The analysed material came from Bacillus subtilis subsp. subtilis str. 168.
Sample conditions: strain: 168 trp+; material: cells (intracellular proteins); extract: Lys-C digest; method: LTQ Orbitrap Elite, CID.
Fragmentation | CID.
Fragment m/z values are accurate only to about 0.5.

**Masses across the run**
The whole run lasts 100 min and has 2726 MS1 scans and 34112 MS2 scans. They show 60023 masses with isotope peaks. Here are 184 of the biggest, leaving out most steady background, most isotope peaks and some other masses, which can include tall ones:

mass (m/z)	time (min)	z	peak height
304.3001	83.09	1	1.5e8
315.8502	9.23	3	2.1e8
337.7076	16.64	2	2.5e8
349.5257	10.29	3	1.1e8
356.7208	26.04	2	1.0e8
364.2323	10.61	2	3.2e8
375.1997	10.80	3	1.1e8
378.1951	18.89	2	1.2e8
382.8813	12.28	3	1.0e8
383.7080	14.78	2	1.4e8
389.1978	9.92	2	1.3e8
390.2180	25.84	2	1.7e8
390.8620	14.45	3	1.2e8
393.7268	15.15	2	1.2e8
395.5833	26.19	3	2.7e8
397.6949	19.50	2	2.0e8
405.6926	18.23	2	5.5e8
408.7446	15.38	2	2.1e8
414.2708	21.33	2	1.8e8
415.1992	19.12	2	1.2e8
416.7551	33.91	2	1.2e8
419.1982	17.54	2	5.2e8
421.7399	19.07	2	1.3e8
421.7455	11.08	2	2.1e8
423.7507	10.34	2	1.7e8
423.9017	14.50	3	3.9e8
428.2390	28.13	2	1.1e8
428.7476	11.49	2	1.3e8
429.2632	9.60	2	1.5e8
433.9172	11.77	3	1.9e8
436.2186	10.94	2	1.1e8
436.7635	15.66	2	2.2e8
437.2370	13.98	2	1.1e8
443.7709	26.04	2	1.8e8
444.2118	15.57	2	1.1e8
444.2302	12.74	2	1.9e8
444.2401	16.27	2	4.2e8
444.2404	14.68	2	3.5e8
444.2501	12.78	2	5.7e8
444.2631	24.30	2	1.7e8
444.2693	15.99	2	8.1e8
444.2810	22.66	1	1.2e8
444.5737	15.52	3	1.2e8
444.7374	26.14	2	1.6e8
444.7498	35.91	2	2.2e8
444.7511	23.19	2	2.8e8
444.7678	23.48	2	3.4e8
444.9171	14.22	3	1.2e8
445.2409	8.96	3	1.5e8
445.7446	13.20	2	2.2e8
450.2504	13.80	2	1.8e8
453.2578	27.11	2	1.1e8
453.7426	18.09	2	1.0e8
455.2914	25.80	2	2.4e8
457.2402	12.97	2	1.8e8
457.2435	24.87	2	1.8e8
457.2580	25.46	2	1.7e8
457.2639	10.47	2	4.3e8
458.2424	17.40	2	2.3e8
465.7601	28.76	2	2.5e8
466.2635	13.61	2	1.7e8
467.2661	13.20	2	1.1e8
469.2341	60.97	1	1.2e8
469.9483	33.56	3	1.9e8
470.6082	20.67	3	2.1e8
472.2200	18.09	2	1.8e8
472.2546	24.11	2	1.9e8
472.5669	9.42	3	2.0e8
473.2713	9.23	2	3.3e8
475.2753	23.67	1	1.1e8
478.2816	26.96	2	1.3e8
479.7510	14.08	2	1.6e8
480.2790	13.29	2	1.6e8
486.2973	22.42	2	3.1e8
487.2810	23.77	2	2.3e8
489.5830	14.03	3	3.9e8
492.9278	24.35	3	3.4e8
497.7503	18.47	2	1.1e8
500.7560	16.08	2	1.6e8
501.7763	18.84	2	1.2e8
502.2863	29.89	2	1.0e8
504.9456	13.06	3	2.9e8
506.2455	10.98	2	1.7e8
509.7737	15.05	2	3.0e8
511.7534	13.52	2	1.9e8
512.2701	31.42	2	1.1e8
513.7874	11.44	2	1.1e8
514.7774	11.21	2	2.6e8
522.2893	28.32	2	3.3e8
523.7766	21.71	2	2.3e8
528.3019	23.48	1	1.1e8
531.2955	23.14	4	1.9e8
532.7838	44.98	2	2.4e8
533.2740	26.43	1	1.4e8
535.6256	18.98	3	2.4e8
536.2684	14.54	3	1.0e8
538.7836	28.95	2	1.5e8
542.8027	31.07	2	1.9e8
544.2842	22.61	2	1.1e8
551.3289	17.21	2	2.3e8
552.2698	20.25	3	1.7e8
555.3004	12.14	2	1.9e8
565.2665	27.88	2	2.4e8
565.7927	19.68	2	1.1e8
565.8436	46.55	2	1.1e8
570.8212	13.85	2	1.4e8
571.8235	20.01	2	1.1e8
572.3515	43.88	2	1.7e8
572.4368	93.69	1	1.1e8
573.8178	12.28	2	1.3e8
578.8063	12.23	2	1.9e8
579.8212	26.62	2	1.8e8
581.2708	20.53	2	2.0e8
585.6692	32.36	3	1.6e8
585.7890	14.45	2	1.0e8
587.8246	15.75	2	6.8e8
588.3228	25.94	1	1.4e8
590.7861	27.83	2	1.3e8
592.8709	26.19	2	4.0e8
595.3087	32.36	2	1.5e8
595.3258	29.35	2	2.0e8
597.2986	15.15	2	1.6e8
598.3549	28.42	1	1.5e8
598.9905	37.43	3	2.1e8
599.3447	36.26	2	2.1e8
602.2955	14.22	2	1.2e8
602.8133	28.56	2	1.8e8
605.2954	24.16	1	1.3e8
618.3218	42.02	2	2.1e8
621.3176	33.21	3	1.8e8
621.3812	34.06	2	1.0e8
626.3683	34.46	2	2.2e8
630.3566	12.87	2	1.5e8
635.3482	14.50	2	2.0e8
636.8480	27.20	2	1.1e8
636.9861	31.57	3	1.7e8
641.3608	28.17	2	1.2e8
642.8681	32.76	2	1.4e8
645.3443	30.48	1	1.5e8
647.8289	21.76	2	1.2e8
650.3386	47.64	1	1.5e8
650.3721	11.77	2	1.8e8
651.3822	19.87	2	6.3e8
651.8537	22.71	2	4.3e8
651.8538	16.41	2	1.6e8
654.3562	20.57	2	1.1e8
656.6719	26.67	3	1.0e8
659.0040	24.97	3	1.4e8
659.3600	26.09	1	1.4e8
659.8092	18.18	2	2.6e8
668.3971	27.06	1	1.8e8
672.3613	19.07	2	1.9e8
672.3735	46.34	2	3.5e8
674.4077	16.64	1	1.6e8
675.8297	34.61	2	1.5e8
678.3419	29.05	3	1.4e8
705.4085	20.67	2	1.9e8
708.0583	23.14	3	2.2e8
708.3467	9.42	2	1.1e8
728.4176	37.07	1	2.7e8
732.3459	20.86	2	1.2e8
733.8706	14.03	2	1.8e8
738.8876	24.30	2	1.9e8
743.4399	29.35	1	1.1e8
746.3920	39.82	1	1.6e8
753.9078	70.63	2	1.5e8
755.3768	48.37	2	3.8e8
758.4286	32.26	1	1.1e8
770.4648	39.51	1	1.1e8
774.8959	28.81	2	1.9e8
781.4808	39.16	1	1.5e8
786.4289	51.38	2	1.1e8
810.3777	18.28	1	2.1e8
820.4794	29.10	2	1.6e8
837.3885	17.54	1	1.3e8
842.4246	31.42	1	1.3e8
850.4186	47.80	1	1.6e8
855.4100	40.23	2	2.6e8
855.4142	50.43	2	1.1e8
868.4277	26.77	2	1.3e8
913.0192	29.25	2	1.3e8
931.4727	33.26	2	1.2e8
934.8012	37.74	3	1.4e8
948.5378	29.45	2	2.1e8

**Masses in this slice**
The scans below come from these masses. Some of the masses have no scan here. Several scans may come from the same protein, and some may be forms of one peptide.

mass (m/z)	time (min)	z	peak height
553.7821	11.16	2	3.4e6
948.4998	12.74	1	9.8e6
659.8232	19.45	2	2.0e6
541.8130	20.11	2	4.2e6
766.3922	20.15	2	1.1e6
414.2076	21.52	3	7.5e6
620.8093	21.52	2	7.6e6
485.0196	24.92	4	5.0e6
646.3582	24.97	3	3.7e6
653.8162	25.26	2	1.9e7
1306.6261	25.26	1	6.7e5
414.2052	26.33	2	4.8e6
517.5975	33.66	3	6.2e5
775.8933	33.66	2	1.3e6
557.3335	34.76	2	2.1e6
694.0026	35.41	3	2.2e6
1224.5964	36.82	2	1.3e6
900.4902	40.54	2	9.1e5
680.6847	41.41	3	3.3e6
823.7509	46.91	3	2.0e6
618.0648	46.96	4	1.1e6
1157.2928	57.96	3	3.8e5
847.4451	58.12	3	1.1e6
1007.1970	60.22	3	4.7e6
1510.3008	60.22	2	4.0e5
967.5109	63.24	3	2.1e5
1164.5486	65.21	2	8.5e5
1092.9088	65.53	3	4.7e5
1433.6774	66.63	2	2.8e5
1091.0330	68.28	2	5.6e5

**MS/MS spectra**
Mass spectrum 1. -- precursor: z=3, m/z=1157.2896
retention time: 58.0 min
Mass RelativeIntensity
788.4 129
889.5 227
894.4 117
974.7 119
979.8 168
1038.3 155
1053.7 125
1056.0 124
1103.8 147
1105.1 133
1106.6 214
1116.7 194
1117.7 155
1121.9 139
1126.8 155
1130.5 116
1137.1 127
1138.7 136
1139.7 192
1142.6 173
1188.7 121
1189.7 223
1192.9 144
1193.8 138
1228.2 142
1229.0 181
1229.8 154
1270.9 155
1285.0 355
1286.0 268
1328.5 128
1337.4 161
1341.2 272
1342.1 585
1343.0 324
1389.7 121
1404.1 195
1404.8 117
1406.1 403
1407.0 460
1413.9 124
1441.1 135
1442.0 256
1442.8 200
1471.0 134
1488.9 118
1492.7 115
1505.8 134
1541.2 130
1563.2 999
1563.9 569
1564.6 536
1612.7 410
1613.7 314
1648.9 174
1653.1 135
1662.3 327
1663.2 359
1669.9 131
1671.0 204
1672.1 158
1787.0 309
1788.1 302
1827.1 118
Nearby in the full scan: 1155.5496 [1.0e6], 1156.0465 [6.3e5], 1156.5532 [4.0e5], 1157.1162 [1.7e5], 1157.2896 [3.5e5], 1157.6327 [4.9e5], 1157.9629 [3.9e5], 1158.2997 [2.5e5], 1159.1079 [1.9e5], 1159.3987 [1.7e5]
Suggested sequence: IRETYPELNIIAGN[Deamidated]VATAEATRALIEAGADVVK (tentative, 50%); or IRETYPELN[Deamidated]IIAGNVATAEATRALIEAGADVVK (doubtful, 15%)
Localization is not certain.
Identified fragments, assuming the first: 1563.2 -> b30^2; 1342.1 -> b25^2; 1612.7 -> b31^2; 1406.1 -> b26^2; 1285.0 -> b24^2; 1662.3 -> b32^2; 1442.0 -> b27^2; 889.5 -> b7; 1116.7 -> b9; 1229.0 -> b23^2; 1117.7 -> b9 isotope; 1505.8 -> b29^2; 788.4 -> y8; 1413.9 -> y14 or b12

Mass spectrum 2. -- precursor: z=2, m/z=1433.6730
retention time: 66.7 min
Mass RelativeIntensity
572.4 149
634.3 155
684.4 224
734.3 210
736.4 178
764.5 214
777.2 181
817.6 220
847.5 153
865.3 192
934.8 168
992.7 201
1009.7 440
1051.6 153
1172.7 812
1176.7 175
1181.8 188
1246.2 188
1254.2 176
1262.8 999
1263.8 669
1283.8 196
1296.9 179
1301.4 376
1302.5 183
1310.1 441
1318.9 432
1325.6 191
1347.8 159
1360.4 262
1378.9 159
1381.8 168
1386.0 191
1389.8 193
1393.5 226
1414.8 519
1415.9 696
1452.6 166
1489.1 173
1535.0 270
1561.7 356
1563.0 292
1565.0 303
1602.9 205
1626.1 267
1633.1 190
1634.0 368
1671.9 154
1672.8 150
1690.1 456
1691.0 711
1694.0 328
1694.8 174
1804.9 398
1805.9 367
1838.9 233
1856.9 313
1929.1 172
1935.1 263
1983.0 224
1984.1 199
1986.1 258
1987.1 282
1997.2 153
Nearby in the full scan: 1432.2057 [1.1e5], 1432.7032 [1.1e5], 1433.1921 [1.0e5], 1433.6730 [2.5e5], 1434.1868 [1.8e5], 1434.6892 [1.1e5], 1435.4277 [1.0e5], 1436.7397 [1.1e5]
Suggested sequence: FNIEFITPVDGAFLEYEQQSENFK with an M+1 precursor (fairly confident, 90%)
Identified fragments: 1172.7 -> y9; 1414.8 -> y11; 1690.1 -> y14; 1009.7 -> y8; 1804.9 -> y15; 1805.9 -> y15 isotope; 1561.7 -> y12; 1694.0 -> b15; 1856.9 -> b16; 1565.0 -> b14; 1987.1 -> b17 isotope; 1986.1 -> b17; 1838.9 -> b16-H2O; 1983.0 -> y17-H2O; 764.5 -> b6; 1984.1 -> y17-H2O isotope; 1633.1 -> y13; 1246.2 -> y21^2; 1181.8 -> y20^2; 736.4 -> a6; 1176.7 -> b10; 1694.8 -> b15 isotope; 934.8 -> a8; 634.3 -> b5-NH3; 1671.9 -> y14-H2O; 847.5 -> b7-H2O; 1051.6 -> y18^2; 1672.8 -> y14-H2O isotope

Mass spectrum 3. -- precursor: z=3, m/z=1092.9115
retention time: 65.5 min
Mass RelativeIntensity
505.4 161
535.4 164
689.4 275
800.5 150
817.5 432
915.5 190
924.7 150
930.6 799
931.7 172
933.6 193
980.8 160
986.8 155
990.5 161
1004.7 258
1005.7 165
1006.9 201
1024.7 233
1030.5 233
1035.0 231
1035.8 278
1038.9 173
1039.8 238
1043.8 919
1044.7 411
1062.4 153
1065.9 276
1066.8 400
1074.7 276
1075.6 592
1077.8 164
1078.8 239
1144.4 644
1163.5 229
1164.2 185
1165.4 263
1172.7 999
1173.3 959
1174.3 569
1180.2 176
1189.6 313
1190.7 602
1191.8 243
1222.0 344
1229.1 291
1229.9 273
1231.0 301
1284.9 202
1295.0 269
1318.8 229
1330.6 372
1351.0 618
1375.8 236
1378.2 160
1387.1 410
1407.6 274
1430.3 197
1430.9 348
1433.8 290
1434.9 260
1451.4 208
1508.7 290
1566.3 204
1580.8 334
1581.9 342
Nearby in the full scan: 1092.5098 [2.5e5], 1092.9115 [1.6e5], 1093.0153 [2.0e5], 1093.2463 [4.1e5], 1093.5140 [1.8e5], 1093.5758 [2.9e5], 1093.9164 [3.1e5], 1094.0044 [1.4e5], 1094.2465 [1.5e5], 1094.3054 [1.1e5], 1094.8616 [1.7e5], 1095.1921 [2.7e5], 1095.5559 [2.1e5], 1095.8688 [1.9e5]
Suggested sequence: AFASSLDQIGPITRTVEDNAFLLQAISGVDK (confident, 99%)
Identified fragments: 1172.7 -> y22^2; 1043.8 -> y10; 930.6 -> y9; 1144.4 -> y21^2; 1351.0 -> y25^2; 1190.7 -> y11; 817.5 -> y8; 1044.7 -> y10 isotope; 1387.1 -> b26^2; 1330.6 -> b25^2; 1231.0 -> b23^2; 1229.1 -> y23^2; 1508.7 -> b29^2; 689.4 -> y7; 1407.6 -> y26^2; 1295.0 -> b24^2; 1191.8 -> y11 isotope; 1375.8 -> y13; 1430.3 -> b27^2; 933.6 -> b9; 915.5 -> b9-H2O; 931.7 -> y9 isotope; 990.5 -> b10; 505.4 -> y5; 800.5 -> y8-NH3

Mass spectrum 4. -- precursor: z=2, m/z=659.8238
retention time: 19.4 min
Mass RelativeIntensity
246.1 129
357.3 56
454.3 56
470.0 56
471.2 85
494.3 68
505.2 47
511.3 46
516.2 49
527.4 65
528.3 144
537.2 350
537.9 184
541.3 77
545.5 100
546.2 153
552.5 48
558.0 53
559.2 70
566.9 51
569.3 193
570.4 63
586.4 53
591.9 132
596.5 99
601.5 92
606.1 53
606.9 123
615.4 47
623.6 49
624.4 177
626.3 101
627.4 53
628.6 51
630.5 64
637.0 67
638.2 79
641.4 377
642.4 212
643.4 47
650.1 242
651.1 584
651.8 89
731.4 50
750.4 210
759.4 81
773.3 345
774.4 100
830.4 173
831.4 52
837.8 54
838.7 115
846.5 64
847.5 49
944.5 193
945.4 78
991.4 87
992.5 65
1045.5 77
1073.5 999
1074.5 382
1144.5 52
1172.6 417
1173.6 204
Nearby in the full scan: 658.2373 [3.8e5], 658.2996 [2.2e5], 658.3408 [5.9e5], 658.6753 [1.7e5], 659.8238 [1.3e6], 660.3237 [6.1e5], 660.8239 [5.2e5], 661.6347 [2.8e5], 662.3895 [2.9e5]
Suggested sequence: [Gln->pyro-Glu]-QTRAEGFGNEVK (confident, 99%)
Identified fragments: 1073.5 -> b10; 651.1 -> parent-H2O^2; 1172.6 -> b11; 1074.5 -> b10 isotope; 537.2 -> b10^2; 773.3 -> b7; 750.4 -> y7; 1173.6 -> b11 isotope; 944.5 -> b9; 569.3 -> b5; 830.4 -> b8; 546.2 -> y5; 528.3 -> y5-H2O; 246.1 -> y2; 626.3 -> b6; 774.4 -> b7 isotope; 471.2 -> y4-H2O; 945.4 -> b9 isotope; 541.3 -> a5; 1045.5 -> a10; 570.4 -> b5 isotope; 357.3 -> y3-H2O; 627.4 -> b6 isotope; 831.4 -> b8 isotope; 1144.5 -> a11

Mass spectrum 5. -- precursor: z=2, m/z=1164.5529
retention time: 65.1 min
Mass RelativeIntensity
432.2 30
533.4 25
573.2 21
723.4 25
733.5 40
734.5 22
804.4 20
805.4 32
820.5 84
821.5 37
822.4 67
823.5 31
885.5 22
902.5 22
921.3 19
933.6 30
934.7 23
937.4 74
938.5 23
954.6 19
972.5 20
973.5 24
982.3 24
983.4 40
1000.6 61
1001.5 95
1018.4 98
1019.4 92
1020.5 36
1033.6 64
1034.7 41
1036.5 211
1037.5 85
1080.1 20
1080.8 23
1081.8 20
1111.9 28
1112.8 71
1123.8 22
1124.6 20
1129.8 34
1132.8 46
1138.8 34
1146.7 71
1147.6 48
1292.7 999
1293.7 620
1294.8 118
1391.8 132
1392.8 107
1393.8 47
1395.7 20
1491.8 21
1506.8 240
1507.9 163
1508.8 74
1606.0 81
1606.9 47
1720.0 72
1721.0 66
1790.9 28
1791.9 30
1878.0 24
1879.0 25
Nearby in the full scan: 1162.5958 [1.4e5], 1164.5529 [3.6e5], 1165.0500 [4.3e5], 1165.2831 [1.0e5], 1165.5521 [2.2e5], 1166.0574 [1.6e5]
Suggested sequence: M[Oxidation]DSTSANVDVPDFLSSLTGDIK (confident, 99%)
Identified fragments: 1292.7 -> y12; 1293.7 -> y12 isotope; 1506.8 -> y14; 1036.5 -> b10; 1507.9 -> y14 isotope; 1391.8 -> y13; 1392.8 -> y13 isotope; 1018.4 -> b10-H2O; 1037.5 -> b10 isotope; 820.5 -> y8; 1606.0 -> y15; 937.4 -> b9; 1508.8 -> b14; 1720.0 -> y16; 822.4 -> b8; 1721.0 -> y16 isotope; 1033.6 -> y20^2; 1606.9 -> y15 isotope; 733.5 -> y7; 821.5 -> y8 isotope; 805.4 -> b8-NH3; 823.5 -> b8 isotope; 432.2 -> y4; 933.6 -> y9; 1791.9 -> y17 isotope; 1790.9 -> y17; 533.4 -> y5; 723.4 -> b7; 1878.0 -> y18; 1080.8 -> y10; 938.5 -> b9 isotope; 734.5 -> y7 isotope; 1491.8 -> b14-NH3; 804.4 -> b8-H2O; 1081.8 -> y10 isotope; 1395.7 -> b13

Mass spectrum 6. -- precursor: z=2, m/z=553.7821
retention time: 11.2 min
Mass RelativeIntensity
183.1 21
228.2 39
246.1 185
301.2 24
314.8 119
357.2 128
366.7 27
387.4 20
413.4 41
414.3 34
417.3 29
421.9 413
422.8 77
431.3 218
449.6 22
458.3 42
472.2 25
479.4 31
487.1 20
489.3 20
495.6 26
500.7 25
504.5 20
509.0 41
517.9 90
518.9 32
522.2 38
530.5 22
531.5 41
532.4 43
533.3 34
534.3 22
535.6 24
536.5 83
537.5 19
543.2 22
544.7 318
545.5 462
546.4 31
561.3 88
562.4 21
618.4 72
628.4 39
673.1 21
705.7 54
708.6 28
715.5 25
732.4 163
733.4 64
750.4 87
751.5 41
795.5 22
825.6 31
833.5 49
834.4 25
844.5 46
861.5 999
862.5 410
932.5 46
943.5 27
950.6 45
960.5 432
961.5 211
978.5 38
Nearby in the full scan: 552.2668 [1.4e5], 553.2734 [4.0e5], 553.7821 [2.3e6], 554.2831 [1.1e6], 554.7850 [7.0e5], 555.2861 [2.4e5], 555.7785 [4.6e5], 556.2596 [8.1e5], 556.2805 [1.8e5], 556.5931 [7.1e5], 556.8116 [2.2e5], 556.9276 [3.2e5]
Compared with scan 4, the neutral mass is about 212.08 Da lighter. Recurring here: scan 4's y2 and y7. Moved by the same mass: that scan's b5 to 357.2 (b3 here), b6 to 414.3 (b4 here), b7 to 561.3 (b5 here), b8 to 618.4 (b6 here), b9 to 732.4 (b7 here).
Suggested sequence: RAEGFGNEVK (confident, 99%)
Identified fragments: 861.5 -> b8; 960.5 -> b9; 862.5 -> b8 isotope; 544.7 -> parent-H2O^2; 431.3 -> b8^2 or y8-H2O^2; 961.5 -> b9 isotope; 246.1 -> y2; 732.4 -> b7; 357.2 -> b3; 561.3 -> b5; 750.4 -> y7; 618.4 -> b6; 833.5 -> a8; 950.6 -> y9; 751.5 -> y7 isotope; 228.2 -> b2; 414.3 -> b4; 943.5 -> b9-NH3; 715.5 -> b7-NH3; 562.4 -> b5 isotope; 489.3 -> y4

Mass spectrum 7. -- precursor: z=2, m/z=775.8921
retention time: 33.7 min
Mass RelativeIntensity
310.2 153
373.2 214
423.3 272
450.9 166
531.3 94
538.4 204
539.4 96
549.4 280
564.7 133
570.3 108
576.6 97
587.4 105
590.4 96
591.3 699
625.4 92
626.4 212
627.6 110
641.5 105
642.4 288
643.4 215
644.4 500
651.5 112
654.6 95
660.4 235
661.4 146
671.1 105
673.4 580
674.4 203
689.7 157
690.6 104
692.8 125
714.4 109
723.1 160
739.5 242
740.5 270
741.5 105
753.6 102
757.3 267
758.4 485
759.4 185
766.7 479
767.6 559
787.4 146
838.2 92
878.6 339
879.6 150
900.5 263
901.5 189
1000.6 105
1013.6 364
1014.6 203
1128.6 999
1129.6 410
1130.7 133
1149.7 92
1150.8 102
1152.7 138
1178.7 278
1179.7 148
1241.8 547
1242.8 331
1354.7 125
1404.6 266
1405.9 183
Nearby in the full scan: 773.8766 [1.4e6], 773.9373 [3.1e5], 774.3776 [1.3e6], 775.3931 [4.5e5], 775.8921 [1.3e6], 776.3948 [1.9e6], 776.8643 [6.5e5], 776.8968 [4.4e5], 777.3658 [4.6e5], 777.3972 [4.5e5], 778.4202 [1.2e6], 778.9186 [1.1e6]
Suggested sequence: RTDNADNLIDLYK (confident, 99%)
Identified fragments: 1128.6 -> b10; 673.4 -> b6; 1241.8 -> b11; 766.7 -> parent-H2O^2; 1129.6 -> b10 isotope; 1013.6 -> b9; 878.6 -> y7; 1242.8 -> b11 isotope; 1178.7 -> y10; 423.3 -> y3; 1404.6 -> b12; 900.5 -> b8; 373.2 -> b3; 538.4 -> y4; 1014.6 -> b9 isotope; 674.4 -> b6 isotope; 901.5 -> b8 isotope; 450.9 -> b8^2; 310.2 -> y2; 879.6 -> y7 isotope; 1179.7 -> y10 isotope; 787.4 -> b7; 651.5 -> y5; 539.4 -> y4 isotope

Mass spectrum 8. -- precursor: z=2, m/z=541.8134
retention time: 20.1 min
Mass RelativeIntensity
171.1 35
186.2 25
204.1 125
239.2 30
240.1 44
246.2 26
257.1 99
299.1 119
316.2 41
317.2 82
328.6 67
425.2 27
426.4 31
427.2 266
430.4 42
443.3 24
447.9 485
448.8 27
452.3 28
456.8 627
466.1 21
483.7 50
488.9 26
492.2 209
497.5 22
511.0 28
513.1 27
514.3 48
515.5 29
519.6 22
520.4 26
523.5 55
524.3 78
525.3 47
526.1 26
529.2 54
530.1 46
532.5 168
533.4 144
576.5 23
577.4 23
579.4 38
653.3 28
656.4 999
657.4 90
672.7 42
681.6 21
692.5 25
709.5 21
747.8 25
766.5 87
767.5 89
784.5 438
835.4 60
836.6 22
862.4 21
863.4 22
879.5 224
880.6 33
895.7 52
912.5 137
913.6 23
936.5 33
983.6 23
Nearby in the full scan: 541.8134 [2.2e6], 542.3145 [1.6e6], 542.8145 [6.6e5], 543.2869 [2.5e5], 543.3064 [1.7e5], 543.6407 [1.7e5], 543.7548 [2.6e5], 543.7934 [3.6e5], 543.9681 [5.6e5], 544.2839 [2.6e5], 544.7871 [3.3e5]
Suggested sequence: VAQQPELIGK (confident, 99%)
Identified fragments: 656.4 -> y6; 456.8 -> y8^2; 447.9 -> y8-H2O^2; 784.5 -> y7; 427.2 -> b4; 879.5 -> b8; 492.2 -> y9^2; 912.5 -> y8; 204.1 -> y2; 299.1 -> b3; 657.4 -> y6 isotope; 767.5 -> y7-NH3; 766.5 -> b7; 317.2 -> y3; 524.3 -> b5; 430.4 -> y4; 171.1 -> b2; 880.6 -> b8 isotope; 936.5 -> b9; 653.3 -> b6; 186.2 -> y2-H2O; 913.6 -> y8 isotope; 983.6 -> y9; 862.4 -> b8-NH3

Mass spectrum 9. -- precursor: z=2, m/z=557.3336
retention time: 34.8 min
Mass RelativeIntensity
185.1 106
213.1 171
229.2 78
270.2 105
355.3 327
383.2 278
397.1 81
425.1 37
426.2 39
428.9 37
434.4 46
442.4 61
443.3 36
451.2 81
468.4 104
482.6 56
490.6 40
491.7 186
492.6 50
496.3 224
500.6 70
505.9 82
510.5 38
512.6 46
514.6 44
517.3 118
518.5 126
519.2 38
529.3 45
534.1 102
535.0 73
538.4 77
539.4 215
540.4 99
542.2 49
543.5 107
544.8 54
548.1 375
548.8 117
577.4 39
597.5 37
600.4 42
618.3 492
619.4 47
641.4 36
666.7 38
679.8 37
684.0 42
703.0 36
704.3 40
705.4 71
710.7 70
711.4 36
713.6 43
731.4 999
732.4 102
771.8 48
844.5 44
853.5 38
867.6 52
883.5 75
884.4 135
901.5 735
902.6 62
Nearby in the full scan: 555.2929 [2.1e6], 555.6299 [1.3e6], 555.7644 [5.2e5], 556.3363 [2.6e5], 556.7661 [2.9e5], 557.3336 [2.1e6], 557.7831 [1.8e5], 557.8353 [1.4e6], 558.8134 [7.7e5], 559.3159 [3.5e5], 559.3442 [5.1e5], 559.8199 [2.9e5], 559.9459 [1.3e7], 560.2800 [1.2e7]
Suggested sequence: LVGIITNRDL (confident, 99%)
Identified fragments: 731.4 -> y6; 901.5 -> y8; 618.3 -> y5; 548.1 -> parent-H2O^2; 355.3 -> a4; 383.2 -> b4; 496.3 -> b5; 491.7 -> b9^2 or y9-H2O^2; 213.1 -> b2; 884.4 -> y8-NH3; 517.3 -> y4; 185.1 -> a2; 270.2 -> b3; 732.4 -> y6 isotope; 451.2 -> y8^2; 229.2 -> y2-H2O; 883.5 -> y8-H2O; 902.6 -> y8 isotope; 867.6 -> b8; 619.4 -> y5 isotope; 844.5 -> y7; 600.4 -> y5-H2O; 597.5 -> b6; 711.4 -> b7

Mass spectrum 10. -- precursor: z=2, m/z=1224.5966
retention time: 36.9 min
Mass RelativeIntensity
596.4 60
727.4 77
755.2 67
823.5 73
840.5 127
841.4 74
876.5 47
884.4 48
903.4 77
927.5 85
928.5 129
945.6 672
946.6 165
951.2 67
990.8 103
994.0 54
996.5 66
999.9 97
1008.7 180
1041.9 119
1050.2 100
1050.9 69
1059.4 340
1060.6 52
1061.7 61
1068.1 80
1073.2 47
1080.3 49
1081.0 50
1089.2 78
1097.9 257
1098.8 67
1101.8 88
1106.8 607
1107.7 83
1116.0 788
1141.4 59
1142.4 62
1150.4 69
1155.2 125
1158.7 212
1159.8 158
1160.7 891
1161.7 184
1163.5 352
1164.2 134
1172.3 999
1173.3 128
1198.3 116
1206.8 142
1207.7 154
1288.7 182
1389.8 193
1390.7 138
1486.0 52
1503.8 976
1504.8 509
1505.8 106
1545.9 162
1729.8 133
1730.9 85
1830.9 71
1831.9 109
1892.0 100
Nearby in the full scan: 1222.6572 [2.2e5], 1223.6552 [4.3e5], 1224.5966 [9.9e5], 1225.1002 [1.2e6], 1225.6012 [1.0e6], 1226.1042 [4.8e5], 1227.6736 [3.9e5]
Suggested sequence: LAEEDPTFRTQTNPETGQTIIS (confident, 99%)
Identified fragments: 1172.3 -> b21^2; 1503.8 -> b13; 1160.7 -> y11 or b10; 1116.0 -> b20^2; 945.6 -> y9; 1106.8 -> b20-H2O^2; 1504.8 -> b13 isotope; 1059.4 -> b19^2 or y19-H2O^2; 1389.8 -> y13 or b12; 1288.7 -> y12 or b11; 1008.7 -> b18^2; 946.6 -> y9 isotope; 1545.9 -> y14; 1729.8 -> b15; 928.5 -> y9-NH3; 927.5 -> y9-H2O; 1730.9 -> b15 isotope; 1068.1 -> y19^2; 903.4 -> b8; 1830.9 -> b16

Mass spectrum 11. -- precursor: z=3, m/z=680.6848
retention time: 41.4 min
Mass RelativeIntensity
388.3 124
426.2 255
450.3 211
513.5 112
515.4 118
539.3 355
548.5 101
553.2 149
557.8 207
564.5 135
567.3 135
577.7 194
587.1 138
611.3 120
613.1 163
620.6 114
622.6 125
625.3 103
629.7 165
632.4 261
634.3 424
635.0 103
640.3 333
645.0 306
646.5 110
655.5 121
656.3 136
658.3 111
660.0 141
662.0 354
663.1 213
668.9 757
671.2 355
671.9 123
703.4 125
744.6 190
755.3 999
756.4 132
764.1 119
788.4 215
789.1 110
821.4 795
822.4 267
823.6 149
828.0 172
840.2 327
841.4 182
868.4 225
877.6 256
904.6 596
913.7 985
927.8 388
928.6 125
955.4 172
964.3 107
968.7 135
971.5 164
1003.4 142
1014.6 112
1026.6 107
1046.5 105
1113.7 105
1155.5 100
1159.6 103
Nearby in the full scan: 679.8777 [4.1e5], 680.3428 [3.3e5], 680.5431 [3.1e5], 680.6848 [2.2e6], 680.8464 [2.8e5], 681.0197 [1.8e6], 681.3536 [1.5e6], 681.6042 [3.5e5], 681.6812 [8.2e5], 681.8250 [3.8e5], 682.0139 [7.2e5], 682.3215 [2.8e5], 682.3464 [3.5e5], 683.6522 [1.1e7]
Suggested sequence: LTFFRVYSGTLDSGSYVK (confident, 99%)
Identified fragments: 755.3 -> y7; 913.7 -> y16^2; 634.3 -> b11-H2O^2; 640.3 -> y6; 840.2 -> y15^2; 868.4 -> y8; 744.6 -> b13^2; 553.2 -> y5; 587.1 -> b10^2; 756.4 -> y7 isotope; 1014.6 -> b8; 1026.6 -> y10; 964.3 -> y17^2; 1113.7 -> y11

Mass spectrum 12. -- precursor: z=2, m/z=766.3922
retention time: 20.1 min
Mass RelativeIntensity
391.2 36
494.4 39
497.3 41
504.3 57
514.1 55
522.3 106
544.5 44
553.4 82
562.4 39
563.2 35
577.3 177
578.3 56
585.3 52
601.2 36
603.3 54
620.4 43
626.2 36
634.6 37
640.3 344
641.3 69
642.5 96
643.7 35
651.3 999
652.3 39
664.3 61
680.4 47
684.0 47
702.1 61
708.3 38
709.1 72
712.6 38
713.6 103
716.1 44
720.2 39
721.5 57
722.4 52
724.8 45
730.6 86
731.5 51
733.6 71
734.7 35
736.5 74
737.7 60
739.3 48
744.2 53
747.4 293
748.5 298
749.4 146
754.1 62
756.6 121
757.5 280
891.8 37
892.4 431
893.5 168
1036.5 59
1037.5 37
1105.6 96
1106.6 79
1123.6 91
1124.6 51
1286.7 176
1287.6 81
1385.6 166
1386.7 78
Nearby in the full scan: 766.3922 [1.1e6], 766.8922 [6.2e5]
Suggested sequence: RVYSGTLDSGSYVK (confident, 99%)
Identified fragments: 892.4 -> b8; 640.3 -> y6; 757.5 -> parent-H2O^2; 1286.7 -> b12; 893.5 -> b8 isotope; 1385.6 -> b13; 1105.6 -> b11-H2O; 1123.6 -> b11; 553.4 -> y5; 1287.6 -> b12 isotope; 1386.7 -> b13 isotope; 641.3 -> y6 isotope; 664.3 -> b6; 1036.5 -> b10; 1124.6 -> b11 isotope; 1037.5 -> b10 isotope

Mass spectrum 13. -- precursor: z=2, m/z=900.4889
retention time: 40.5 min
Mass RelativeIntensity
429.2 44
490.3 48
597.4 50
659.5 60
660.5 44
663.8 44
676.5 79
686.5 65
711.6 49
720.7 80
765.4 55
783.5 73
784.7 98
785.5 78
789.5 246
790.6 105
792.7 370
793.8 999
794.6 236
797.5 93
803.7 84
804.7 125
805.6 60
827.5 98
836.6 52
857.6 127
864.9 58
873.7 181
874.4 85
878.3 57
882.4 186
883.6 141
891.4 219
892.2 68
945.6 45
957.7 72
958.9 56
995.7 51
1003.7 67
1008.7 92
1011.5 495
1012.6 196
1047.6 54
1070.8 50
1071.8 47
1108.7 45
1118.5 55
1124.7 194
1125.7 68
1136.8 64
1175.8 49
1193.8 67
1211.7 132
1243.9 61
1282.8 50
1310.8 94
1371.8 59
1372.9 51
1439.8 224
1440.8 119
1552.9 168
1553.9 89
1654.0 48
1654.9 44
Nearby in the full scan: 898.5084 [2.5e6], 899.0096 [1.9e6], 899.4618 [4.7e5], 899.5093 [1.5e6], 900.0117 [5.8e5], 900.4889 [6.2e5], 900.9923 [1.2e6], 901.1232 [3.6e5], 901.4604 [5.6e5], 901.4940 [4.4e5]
Suggested sequence: SEVLPRDVDLSVELTK (confident, 99%)
Identified fragments: 1011.5 -> b9; 792.7 -> y14^2; 789.5 -> y7; 1439.8 -> b13; 891.4 -> parent-H2O^2; 1012.6 -> b9 isotope; 1124.7 -> b10; 1552.9 -> b14; 1211.7 -> b11; 1440.8 -> b13 isotope; 790.6 -> y7 isotope; 827.5 -> b15^2; 1310.8 -> b12; 797.5 -> b7; 1553.9 -> b14 isotope; 720.7 -> b13^2; 676.5 -> y6; 783.5 -> y14-H2O^2; 1125.7 -> b10 isotope; 1193.8 -> b11-H2O; 1003.7 -> y9; 686.5 -> y12^2; 659.5 -> y6-NH3; 1371.8 -> y12; 1118.5 -> y10; 1372.9 -> y12 isotope; 1282.8 -> a12; 1654.0 -> b15; 490.3 -> y4; 429.2 -> b4; 1654.9 -> b15 isotope

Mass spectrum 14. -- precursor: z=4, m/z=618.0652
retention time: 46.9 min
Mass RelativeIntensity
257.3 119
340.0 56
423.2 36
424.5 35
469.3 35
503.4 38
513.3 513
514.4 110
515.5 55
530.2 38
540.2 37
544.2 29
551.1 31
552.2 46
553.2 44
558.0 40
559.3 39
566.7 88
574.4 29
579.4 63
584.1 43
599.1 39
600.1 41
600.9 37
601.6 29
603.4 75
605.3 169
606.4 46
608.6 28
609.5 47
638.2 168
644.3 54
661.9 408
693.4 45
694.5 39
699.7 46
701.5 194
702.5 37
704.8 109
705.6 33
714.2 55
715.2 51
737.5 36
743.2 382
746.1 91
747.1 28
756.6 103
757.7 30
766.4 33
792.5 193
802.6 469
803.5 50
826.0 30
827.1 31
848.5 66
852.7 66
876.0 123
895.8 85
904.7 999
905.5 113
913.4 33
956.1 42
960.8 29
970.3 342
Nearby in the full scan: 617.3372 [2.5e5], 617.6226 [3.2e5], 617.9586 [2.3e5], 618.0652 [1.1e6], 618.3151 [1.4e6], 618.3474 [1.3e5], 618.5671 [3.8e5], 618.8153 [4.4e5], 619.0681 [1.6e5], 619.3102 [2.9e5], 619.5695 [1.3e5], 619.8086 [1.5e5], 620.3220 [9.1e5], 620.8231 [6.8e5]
Suggested sequence: ELDEAVDGRSEHGLLFGMPIGVK (confident, 99%)
Identified fragments: 904.7 -> b17-H2O^2; 513.3 -> y5; 802.6 -> b15-H2O^2; 661.9 -> y19^3; 743.2 -> y14^2 or y21^3; 701.5 -> y7; 605.3 -> y17^3; 638.2 -> y18^3; 876.0 -> b16-H2O^2; 257.3 -> y5^2; 514.4 -> y5 isotope; 704.8 -> y20^3; 746.1 -> b14-H2O^2; 566.7 -> y11^2 or y16^3; 848.5 -> y8; 644.3 -> y6; 702.5 -> y7 isotope; 540.2 -> b5-H2O; 469.3 -> b4-H2O

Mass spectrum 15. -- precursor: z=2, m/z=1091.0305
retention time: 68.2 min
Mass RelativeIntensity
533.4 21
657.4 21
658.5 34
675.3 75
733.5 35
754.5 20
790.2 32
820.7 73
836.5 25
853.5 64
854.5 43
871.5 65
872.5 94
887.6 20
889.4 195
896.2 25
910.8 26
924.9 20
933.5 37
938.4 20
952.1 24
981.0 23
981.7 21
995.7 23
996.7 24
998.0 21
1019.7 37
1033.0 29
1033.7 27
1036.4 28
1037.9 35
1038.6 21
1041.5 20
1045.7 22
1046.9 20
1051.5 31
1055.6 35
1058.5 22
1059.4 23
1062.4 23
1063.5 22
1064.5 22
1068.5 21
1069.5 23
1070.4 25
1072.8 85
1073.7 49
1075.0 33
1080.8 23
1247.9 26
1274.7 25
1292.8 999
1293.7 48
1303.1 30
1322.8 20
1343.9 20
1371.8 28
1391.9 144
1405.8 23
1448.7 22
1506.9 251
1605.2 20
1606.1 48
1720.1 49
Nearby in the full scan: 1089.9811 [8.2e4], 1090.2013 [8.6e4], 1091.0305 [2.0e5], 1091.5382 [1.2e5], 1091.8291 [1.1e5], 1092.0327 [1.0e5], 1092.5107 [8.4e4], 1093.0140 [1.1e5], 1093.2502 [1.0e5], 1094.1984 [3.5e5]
Against scan 5, the neutral mass is about 147.04 Da lighter. Shared peaks include scan 5's y8, y9, y10, y12, y13, y14, y15 and y16. Shifted by that mass: that scan's b8 to 675.3 (b7 here), b10 to 889.4 (b9 here).
Suggested sequence: DSTSANVDVPDFLSSLTGDIK (confident, 99%)
Identified fragments: 1292.8 -> y12; 1506.9 -> y14; 889.4 -> b9; 1391.9 -> y13; 872.5 -> b9-NH3; 675.3 -> b7; 820.7 -> y8; 871.5 -> b9-H2O; 1720.1 -> y16; 1606.1 -> y15; 1293.7 -> y12 isotope; 933.5 -> y9; 733.5 -> y7; 658.5 -> b7-NH3; 896.2 -> y17^2; 1080.8 -> y10; 1448.7 -> b14; 657.4 -> b7-H2O; 533.4 -> y5; 1343.9 -> b13-H2O

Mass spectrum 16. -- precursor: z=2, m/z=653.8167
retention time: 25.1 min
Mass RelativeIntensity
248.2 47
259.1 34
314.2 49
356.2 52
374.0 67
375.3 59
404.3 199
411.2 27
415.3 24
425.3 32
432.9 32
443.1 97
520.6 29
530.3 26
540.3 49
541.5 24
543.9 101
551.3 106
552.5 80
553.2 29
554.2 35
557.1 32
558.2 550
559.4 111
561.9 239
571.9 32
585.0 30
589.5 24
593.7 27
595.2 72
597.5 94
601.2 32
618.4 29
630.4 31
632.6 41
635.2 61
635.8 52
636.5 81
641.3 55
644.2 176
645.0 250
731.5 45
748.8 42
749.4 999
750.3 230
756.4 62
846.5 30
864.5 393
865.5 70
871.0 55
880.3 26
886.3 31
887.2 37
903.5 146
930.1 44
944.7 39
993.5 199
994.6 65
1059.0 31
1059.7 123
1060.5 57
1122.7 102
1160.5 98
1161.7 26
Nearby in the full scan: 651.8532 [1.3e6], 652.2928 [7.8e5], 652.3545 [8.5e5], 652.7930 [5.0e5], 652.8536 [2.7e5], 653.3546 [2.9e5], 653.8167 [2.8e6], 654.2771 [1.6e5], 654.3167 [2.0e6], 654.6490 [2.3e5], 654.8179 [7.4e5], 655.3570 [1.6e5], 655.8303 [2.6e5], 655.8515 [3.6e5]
Suggested sequence: LAEEDPTFRTQ (confident, 99%)
Identified fragments: 749.4 -> y6; 558.2 -> b5; 864.5 -> y7; 645.0 -> parent-H2O^2; 561.9 -> y9^2; 750.3 -> y6 isotope; 404.3 -> y3; 993.5 -> y8; 903.5 -> b8; 1059.7 -> b9; 559.4 -> b5 isotope; 551.3 -> y4; 1122.7 -> y9; 1160.5 -> b10; 443.1 -> b4; 597.5 -> y10^2; 865.5 -> y7 isotope; 994.6 -> y8 isotope; 756.4 -> b7; 375.3 -> y6^2; 1060.5 -> b9 isotope; 314.2 -> b3; 540.3 -> b5-H2O; 248.2 -> y2; 432.9 -> y7^2; 425.3 -> b4-H2O; 846.5 -> y7-H2O; 1161.7 -> b10 isotope; 415.3 -> a4

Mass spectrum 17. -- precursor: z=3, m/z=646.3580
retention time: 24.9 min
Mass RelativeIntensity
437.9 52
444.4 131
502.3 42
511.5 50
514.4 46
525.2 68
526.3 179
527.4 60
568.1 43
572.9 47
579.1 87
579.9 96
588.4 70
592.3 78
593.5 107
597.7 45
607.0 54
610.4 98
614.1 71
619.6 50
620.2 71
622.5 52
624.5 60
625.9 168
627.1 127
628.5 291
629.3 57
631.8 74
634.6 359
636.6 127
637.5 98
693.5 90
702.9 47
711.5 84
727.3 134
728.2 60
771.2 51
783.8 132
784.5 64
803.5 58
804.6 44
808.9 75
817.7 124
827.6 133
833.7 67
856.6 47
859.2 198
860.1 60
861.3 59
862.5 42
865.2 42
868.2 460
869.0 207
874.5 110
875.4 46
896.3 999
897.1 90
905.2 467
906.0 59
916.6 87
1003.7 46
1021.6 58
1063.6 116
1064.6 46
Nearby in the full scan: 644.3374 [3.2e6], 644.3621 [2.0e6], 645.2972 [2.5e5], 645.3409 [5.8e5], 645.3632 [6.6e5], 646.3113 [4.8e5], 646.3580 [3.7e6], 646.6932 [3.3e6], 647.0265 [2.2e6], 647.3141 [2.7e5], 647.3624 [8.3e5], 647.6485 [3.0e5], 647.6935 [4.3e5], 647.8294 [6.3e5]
Suggested sequence: TTTTERILFYTGRIHK (confident, 99%)
Identified fragments: 896.3 -> b15^2; 868.2 -> y14^2; 827.6 -> b14^2; 817.7 -> y13^2; 1063.6 -> b9; 874.5 -> y7; 610.4 -> y5; 579.1 -> y14^3; 916.6 -> b8; 711.5 -> y6; 624.5 -> y10^2; 803.5 -> b7; 1021.6 -> y8; 875.4 -> y7 isotope; 1064.6 -> b9 isotope

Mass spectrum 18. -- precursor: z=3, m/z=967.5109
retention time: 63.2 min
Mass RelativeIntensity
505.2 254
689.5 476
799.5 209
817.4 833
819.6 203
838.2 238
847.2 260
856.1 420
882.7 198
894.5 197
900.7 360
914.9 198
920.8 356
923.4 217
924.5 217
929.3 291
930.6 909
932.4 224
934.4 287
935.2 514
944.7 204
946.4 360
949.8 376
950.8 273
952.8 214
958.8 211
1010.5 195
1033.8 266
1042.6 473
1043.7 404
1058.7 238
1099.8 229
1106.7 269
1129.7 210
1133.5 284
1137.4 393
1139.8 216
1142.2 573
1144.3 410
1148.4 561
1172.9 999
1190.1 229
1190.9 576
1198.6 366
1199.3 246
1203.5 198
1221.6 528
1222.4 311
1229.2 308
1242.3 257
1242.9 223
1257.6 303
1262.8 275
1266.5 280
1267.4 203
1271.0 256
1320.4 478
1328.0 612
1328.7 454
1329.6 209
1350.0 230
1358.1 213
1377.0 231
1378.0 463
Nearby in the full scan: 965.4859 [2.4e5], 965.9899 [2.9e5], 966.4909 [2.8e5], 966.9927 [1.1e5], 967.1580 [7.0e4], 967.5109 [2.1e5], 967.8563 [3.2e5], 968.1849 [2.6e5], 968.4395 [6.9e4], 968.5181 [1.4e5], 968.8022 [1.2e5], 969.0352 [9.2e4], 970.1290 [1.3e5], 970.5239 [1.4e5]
Relative to scan 3, the neutral mass is about 376.20 Da lighter. The peaks in common include scan 3's y7, y8, y9, y10, y11, y21^2, y22^2 and y23^2. Shifted by that mass, divided by the ion's charge: that scan's b23^2 to 1042.6 (b19^2 here), b24^2 to 1106.7 (b20^2 here), b25^2 to 1142.2 (b21^2 here), b26^2 to 1198.6 (b22^2 here), b27^2 to 1242.3 (b23^2 here).
Suggested sequence: SLDQIGPITRTVEDNAFLLQAISGVDK (confident, 99%)
Identified fragments: 1172.9 -> y22^2; 930.6 -> y9; 817.4 -> y8; 1190.9 -> y11; 1142.2 -> b21^2; 1320.4 -> b25^2; 689.5 -> y7; 1042.6 -> b19^2; 1378.0 -> b26^2; 856.1 -> b16^2; 1144.3 -> y21^2; 1043.7 -> y10; 1198.6 -> b22^2; 1229.2 -> y23^2; 1106.7 -> b20^2; 1033.8 -> b19-H2O^2; 847.2 -> b16-H2O^2; 1242.3 -> b23^2; 1271.0 -> b24^2; 505.2 -> y5; 799.5 -> y8-H2O

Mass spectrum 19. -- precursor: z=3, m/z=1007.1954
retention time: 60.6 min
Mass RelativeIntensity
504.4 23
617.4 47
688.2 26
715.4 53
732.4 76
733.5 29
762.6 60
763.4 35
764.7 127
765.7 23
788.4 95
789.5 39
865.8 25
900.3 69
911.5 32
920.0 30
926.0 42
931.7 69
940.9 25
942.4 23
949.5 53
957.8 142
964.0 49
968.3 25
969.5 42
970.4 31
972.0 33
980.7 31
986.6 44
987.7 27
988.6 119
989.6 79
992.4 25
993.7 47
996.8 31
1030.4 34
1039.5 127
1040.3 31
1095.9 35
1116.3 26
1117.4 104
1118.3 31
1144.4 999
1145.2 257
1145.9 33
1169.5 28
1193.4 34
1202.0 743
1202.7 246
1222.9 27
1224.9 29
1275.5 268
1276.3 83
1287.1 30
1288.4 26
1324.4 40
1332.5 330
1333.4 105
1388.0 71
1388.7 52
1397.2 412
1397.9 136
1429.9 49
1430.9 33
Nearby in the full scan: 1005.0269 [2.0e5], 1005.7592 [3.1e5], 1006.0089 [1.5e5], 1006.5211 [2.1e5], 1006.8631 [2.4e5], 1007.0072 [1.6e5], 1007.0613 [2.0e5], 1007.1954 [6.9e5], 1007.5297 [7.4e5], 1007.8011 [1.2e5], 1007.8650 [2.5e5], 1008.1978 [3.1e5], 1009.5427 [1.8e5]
Suggested sequence: ILENFDPIYDATVVQRLQ[Deamidated]DAEAVTIGK (fairly confident, 85%)
Identified fragments: 1144.4 -> y21^2; 1202.0 -> y22^2; 1397.2 -> y25^2; 1332.5 -> y24^2; 1275.5 -> y23^2; 957.8 -> y18^2; 1039.5 -> y19^2; 764.7 -> y14^2; 788.4 -> y8; 732.4 -> b6; 1429.9 -> y13; 617.4 -> b5; 789.5 -> y8 isotope; 1430.9 -> y13 isotope; 733.5 -> b6 isotope; 942.4 -> b8

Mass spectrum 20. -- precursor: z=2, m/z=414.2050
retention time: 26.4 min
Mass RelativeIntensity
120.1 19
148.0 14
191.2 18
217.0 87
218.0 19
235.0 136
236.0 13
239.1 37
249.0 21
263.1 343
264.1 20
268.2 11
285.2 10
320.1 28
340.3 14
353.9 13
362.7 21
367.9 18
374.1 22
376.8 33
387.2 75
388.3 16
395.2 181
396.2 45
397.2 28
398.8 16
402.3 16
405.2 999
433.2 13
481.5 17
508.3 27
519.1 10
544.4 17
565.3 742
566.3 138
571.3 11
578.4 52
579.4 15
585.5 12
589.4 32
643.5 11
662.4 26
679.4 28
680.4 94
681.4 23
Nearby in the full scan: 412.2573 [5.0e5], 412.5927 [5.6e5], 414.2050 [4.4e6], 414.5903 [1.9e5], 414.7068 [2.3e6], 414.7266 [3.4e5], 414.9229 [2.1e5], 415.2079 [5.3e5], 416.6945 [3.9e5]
Suggested sequence: FDGIRYG (confident, 99%)
Identified fragments: 405.2 -> parent-H2O^2; 565.3 -> y5; 263.1 -> b2; 395.2 -> y3; 566.3 -> y5 isotope; 235.0 -> a2; 680.4 -> y6; 396.2 -> y3 isotope; 239.1 -> y2; 376.8 -> b6^2; 589.4 -> b5; 320.1 -> b3; 508.3 -> y4; 662.4 -> y6-H2O; 681.4 -> y6 isotope

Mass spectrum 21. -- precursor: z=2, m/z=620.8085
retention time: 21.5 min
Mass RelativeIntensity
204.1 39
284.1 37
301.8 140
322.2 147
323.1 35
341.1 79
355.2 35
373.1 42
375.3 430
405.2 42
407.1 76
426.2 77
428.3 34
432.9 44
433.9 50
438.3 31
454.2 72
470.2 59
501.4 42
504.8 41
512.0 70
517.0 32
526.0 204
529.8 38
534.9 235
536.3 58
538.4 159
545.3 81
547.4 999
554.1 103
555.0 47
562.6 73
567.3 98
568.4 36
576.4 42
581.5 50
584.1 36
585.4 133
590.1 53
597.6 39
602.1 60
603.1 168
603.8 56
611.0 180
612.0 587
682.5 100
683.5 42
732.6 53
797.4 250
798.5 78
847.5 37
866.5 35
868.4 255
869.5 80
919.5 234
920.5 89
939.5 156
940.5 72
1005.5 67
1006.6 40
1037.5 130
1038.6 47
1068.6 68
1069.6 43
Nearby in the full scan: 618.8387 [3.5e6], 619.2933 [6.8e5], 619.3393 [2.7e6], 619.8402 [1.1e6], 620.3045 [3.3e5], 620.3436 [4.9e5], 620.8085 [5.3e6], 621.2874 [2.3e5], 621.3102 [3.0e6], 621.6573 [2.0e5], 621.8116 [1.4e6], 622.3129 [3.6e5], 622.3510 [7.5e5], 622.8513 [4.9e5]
Suggested sequence: ATEAADDILHGK (confident, 99%)
Identified fragments: 612.0 -> parent-H2O^2; 868.4 -> y8; 797.4 -> y7; 534.9 -> y10^2; 526.0 -> y10-H2O^2; 939.5 -> y9; 301.8 -> b3; 585.4 -> y11^2; 1037.5 -> b10; 682.5 -> y6; 567.3 -> y5; 869.5 -> y8 isotope; 341.1 -> y3; 798.5 -> y7 isotope; 426.2 -> b5-H2O; 940.5 -> y9 isotope; 454.2 -> y4; 1068.6 -> y10; 1038.6 -> b10 isotope; 1069.6 -> y10 isotope; 373.1 -> b4; 683.5 -> y6 isotope; 204.1 -> y2; 284.1 -> b3-H2O; 568.4 -> y5 isotope; 355.2 -> b4-H2O

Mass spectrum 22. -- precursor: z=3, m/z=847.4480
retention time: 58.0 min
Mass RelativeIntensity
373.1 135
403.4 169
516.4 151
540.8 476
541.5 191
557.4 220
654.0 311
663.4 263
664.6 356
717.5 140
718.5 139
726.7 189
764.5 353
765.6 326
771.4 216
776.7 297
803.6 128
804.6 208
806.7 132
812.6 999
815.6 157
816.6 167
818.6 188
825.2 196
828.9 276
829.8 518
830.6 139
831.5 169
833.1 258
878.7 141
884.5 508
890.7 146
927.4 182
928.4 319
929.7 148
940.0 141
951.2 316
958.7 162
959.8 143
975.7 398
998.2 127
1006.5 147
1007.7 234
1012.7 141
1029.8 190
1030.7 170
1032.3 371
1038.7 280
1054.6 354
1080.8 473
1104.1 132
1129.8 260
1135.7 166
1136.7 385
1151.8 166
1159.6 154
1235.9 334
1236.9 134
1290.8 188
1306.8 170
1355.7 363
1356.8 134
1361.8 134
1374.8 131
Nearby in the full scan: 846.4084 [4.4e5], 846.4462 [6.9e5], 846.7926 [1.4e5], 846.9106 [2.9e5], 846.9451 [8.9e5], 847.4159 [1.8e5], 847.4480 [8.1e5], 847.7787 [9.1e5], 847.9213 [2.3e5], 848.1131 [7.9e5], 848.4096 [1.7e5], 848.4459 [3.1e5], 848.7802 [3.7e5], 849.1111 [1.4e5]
Suggested sequence: DLVILESM[Carbamidomethyl]EFPEPVIDVAIEPK (doubtful, 20%); or DLVILESMEFPE[Carbamidomethyl]PVIDVAIEPK (doubtful, 5%)
Localization is not certain.
Identified fragments, assuming the first: 884.5 -> y8; 540.8 -> y10^2; 1080.8 -> y10; 654.0 -> y12^2; 828.9 -> b14^2; 557.4 -> y5; 771.4 -> y7; 1306.8 -> y12; 958.7 -> b8; 373.1 -> y3

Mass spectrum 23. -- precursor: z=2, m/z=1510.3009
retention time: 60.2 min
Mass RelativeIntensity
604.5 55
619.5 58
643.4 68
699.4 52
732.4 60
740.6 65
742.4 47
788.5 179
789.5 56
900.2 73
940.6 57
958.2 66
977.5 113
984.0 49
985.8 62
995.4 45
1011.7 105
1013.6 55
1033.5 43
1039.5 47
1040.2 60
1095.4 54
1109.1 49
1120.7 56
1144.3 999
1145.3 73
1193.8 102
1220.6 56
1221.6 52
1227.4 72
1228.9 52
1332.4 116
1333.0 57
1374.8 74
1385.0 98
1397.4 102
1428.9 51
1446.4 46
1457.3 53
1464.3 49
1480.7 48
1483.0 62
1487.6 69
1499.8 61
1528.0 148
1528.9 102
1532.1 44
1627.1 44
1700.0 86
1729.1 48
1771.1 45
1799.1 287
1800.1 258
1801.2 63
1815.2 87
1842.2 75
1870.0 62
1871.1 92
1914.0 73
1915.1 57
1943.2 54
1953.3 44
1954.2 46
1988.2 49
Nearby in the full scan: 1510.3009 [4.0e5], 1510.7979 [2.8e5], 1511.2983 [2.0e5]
Suggested sequence: ILENFDPIYDATVVQRLQDAEAVTIGK with an M+1 precursor (fairly confident, 85%)
Identified fragments: 1144.3 -> y21^2; 1799.1 -> y17; 1800.1 -> y17 isotope; 788.5 -> y8; 1528.0 -> y14; 1332.4 -> y24^2; 1528.9 -> y14 isotope; 1374.8 -> b12-H2O; 1914.0 -> y18; 900.2 -> y17^2; 732.4 -> b6; 1915.1 -> y18 isotope; 1220.6 -> b10; 789.5 -> y8 isotope; 1013.6 -> y10-H2O; 1221.6 -> b10 isotope; 699.4 -> y7-H2O; 1428.9 -> y13; 1988.2 -> b17; 1627.1 -> y15

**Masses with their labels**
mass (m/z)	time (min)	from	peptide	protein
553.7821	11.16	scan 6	RAEGFGNEVK	gatA
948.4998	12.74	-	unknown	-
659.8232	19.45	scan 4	[Gln->pyro-Glu]-QTRAEGFGNEVK	gatA
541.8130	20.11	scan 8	VAQQPELIGK	rbsB
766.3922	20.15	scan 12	RVYSGTLDSGSYVK	fusA
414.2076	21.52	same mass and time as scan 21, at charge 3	ATEAADDILHGK	rbsB
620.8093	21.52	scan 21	ATEAADDILHGK	rbsB
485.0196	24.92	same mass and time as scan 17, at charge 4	TTTTERILFYTGRIHK	fusA
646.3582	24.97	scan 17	TTTTERILFYTGRIHK	fusA
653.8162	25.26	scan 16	LAEEDPTFRTQ	fusA
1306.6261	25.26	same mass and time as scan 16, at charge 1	LAEEDPTFRTQ	fusA
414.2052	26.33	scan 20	FDGIRYG	gatA
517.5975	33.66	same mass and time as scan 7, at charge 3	RTDNADNLIDLYK	gatA
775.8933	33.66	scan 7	RTDNADNLIDLYK	gatA
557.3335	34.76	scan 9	LVGIITNRDL	guaB
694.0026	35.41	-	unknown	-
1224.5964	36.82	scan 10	LAEEDPTFRTQTNPETGQTIIS	fusA
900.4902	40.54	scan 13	SEVLPRDVDLSVELTK	guaB
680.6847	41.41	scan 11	LTFFRVYSGTLDSGSYVK	fusA
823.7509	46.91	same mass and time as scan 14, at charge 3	ELDEAVDGRSEHGLLFGMPIGVK	gatA
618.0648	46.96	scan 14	ELDEAVDGRSEHGLLFGMPIGVK	gatA
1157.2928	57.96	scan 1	IRETYPELNIIAGN[Deamidated]VATAEATRALIEAGADVVK (uncertain)	guaB, if the peptide is right
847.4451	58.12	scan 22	DLVILESM[Carbamidomethyl]EFPEPVIDVAIEPK (only a guess)	fusA, if the peptide is right
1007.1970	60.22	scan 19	ILENFDPIYDATVVQRLQ[Deamidated]DAEAVTIGK	gatA
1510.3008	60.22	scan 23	ILENFDPIYDATVVQRLQDAEAVTIGK with an M+1 precursor	gatA
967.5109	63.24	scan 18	SLDQIGPITRTVEDNAFLLQAISGVDK	gatA
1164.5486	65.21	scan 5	M[Oxidation]DSTSANVDVPDFLSSLTGDIK	gatA
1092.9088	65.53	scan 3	AFASSLDQIGPITRTVEDNAFLLQAISGVDK	gatA
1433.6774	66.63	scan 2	FNIEFITPVDGAFLEYEQQSENFK with an M+1 precursor	rpoY
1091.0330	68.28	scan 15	DSTSANVDVPDFLSSLTGDIK	gatA

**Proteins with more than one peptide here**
- Scans 3, 4, 5, 6, 7, 14, 15, 18, 19, 20 and 23: 10 peptides of Glutamyl-tRNA(Gln) amidotransferase subunit A (gatA, O06491). These scans cover residues 57-79, 95-121, 205-257, 324-330 and 332-356 of its 485 residues.
- Scans 8 and 21: 2 peptides of Ribose import binding protein RbsB (rbsB, P36949). These scans cover residues 267-276 and 278-289 of its 305 residues.
- Scans 9 and 13: 2 peptides of Inosine-5'-monophosphate dehydrogenase (guaB, P21879). These scans cover residues 23-38 and 134-143 of its 488 residues. Scan 1 may belong here too.
- Scans 10, 11, 12, 16 and 17: 5 peptides of Elongation factor G (fusA, P80868). These scans cover residues 24-39, 324-341 and 429-450 of its 692 residues. Scan 22 may belong here too.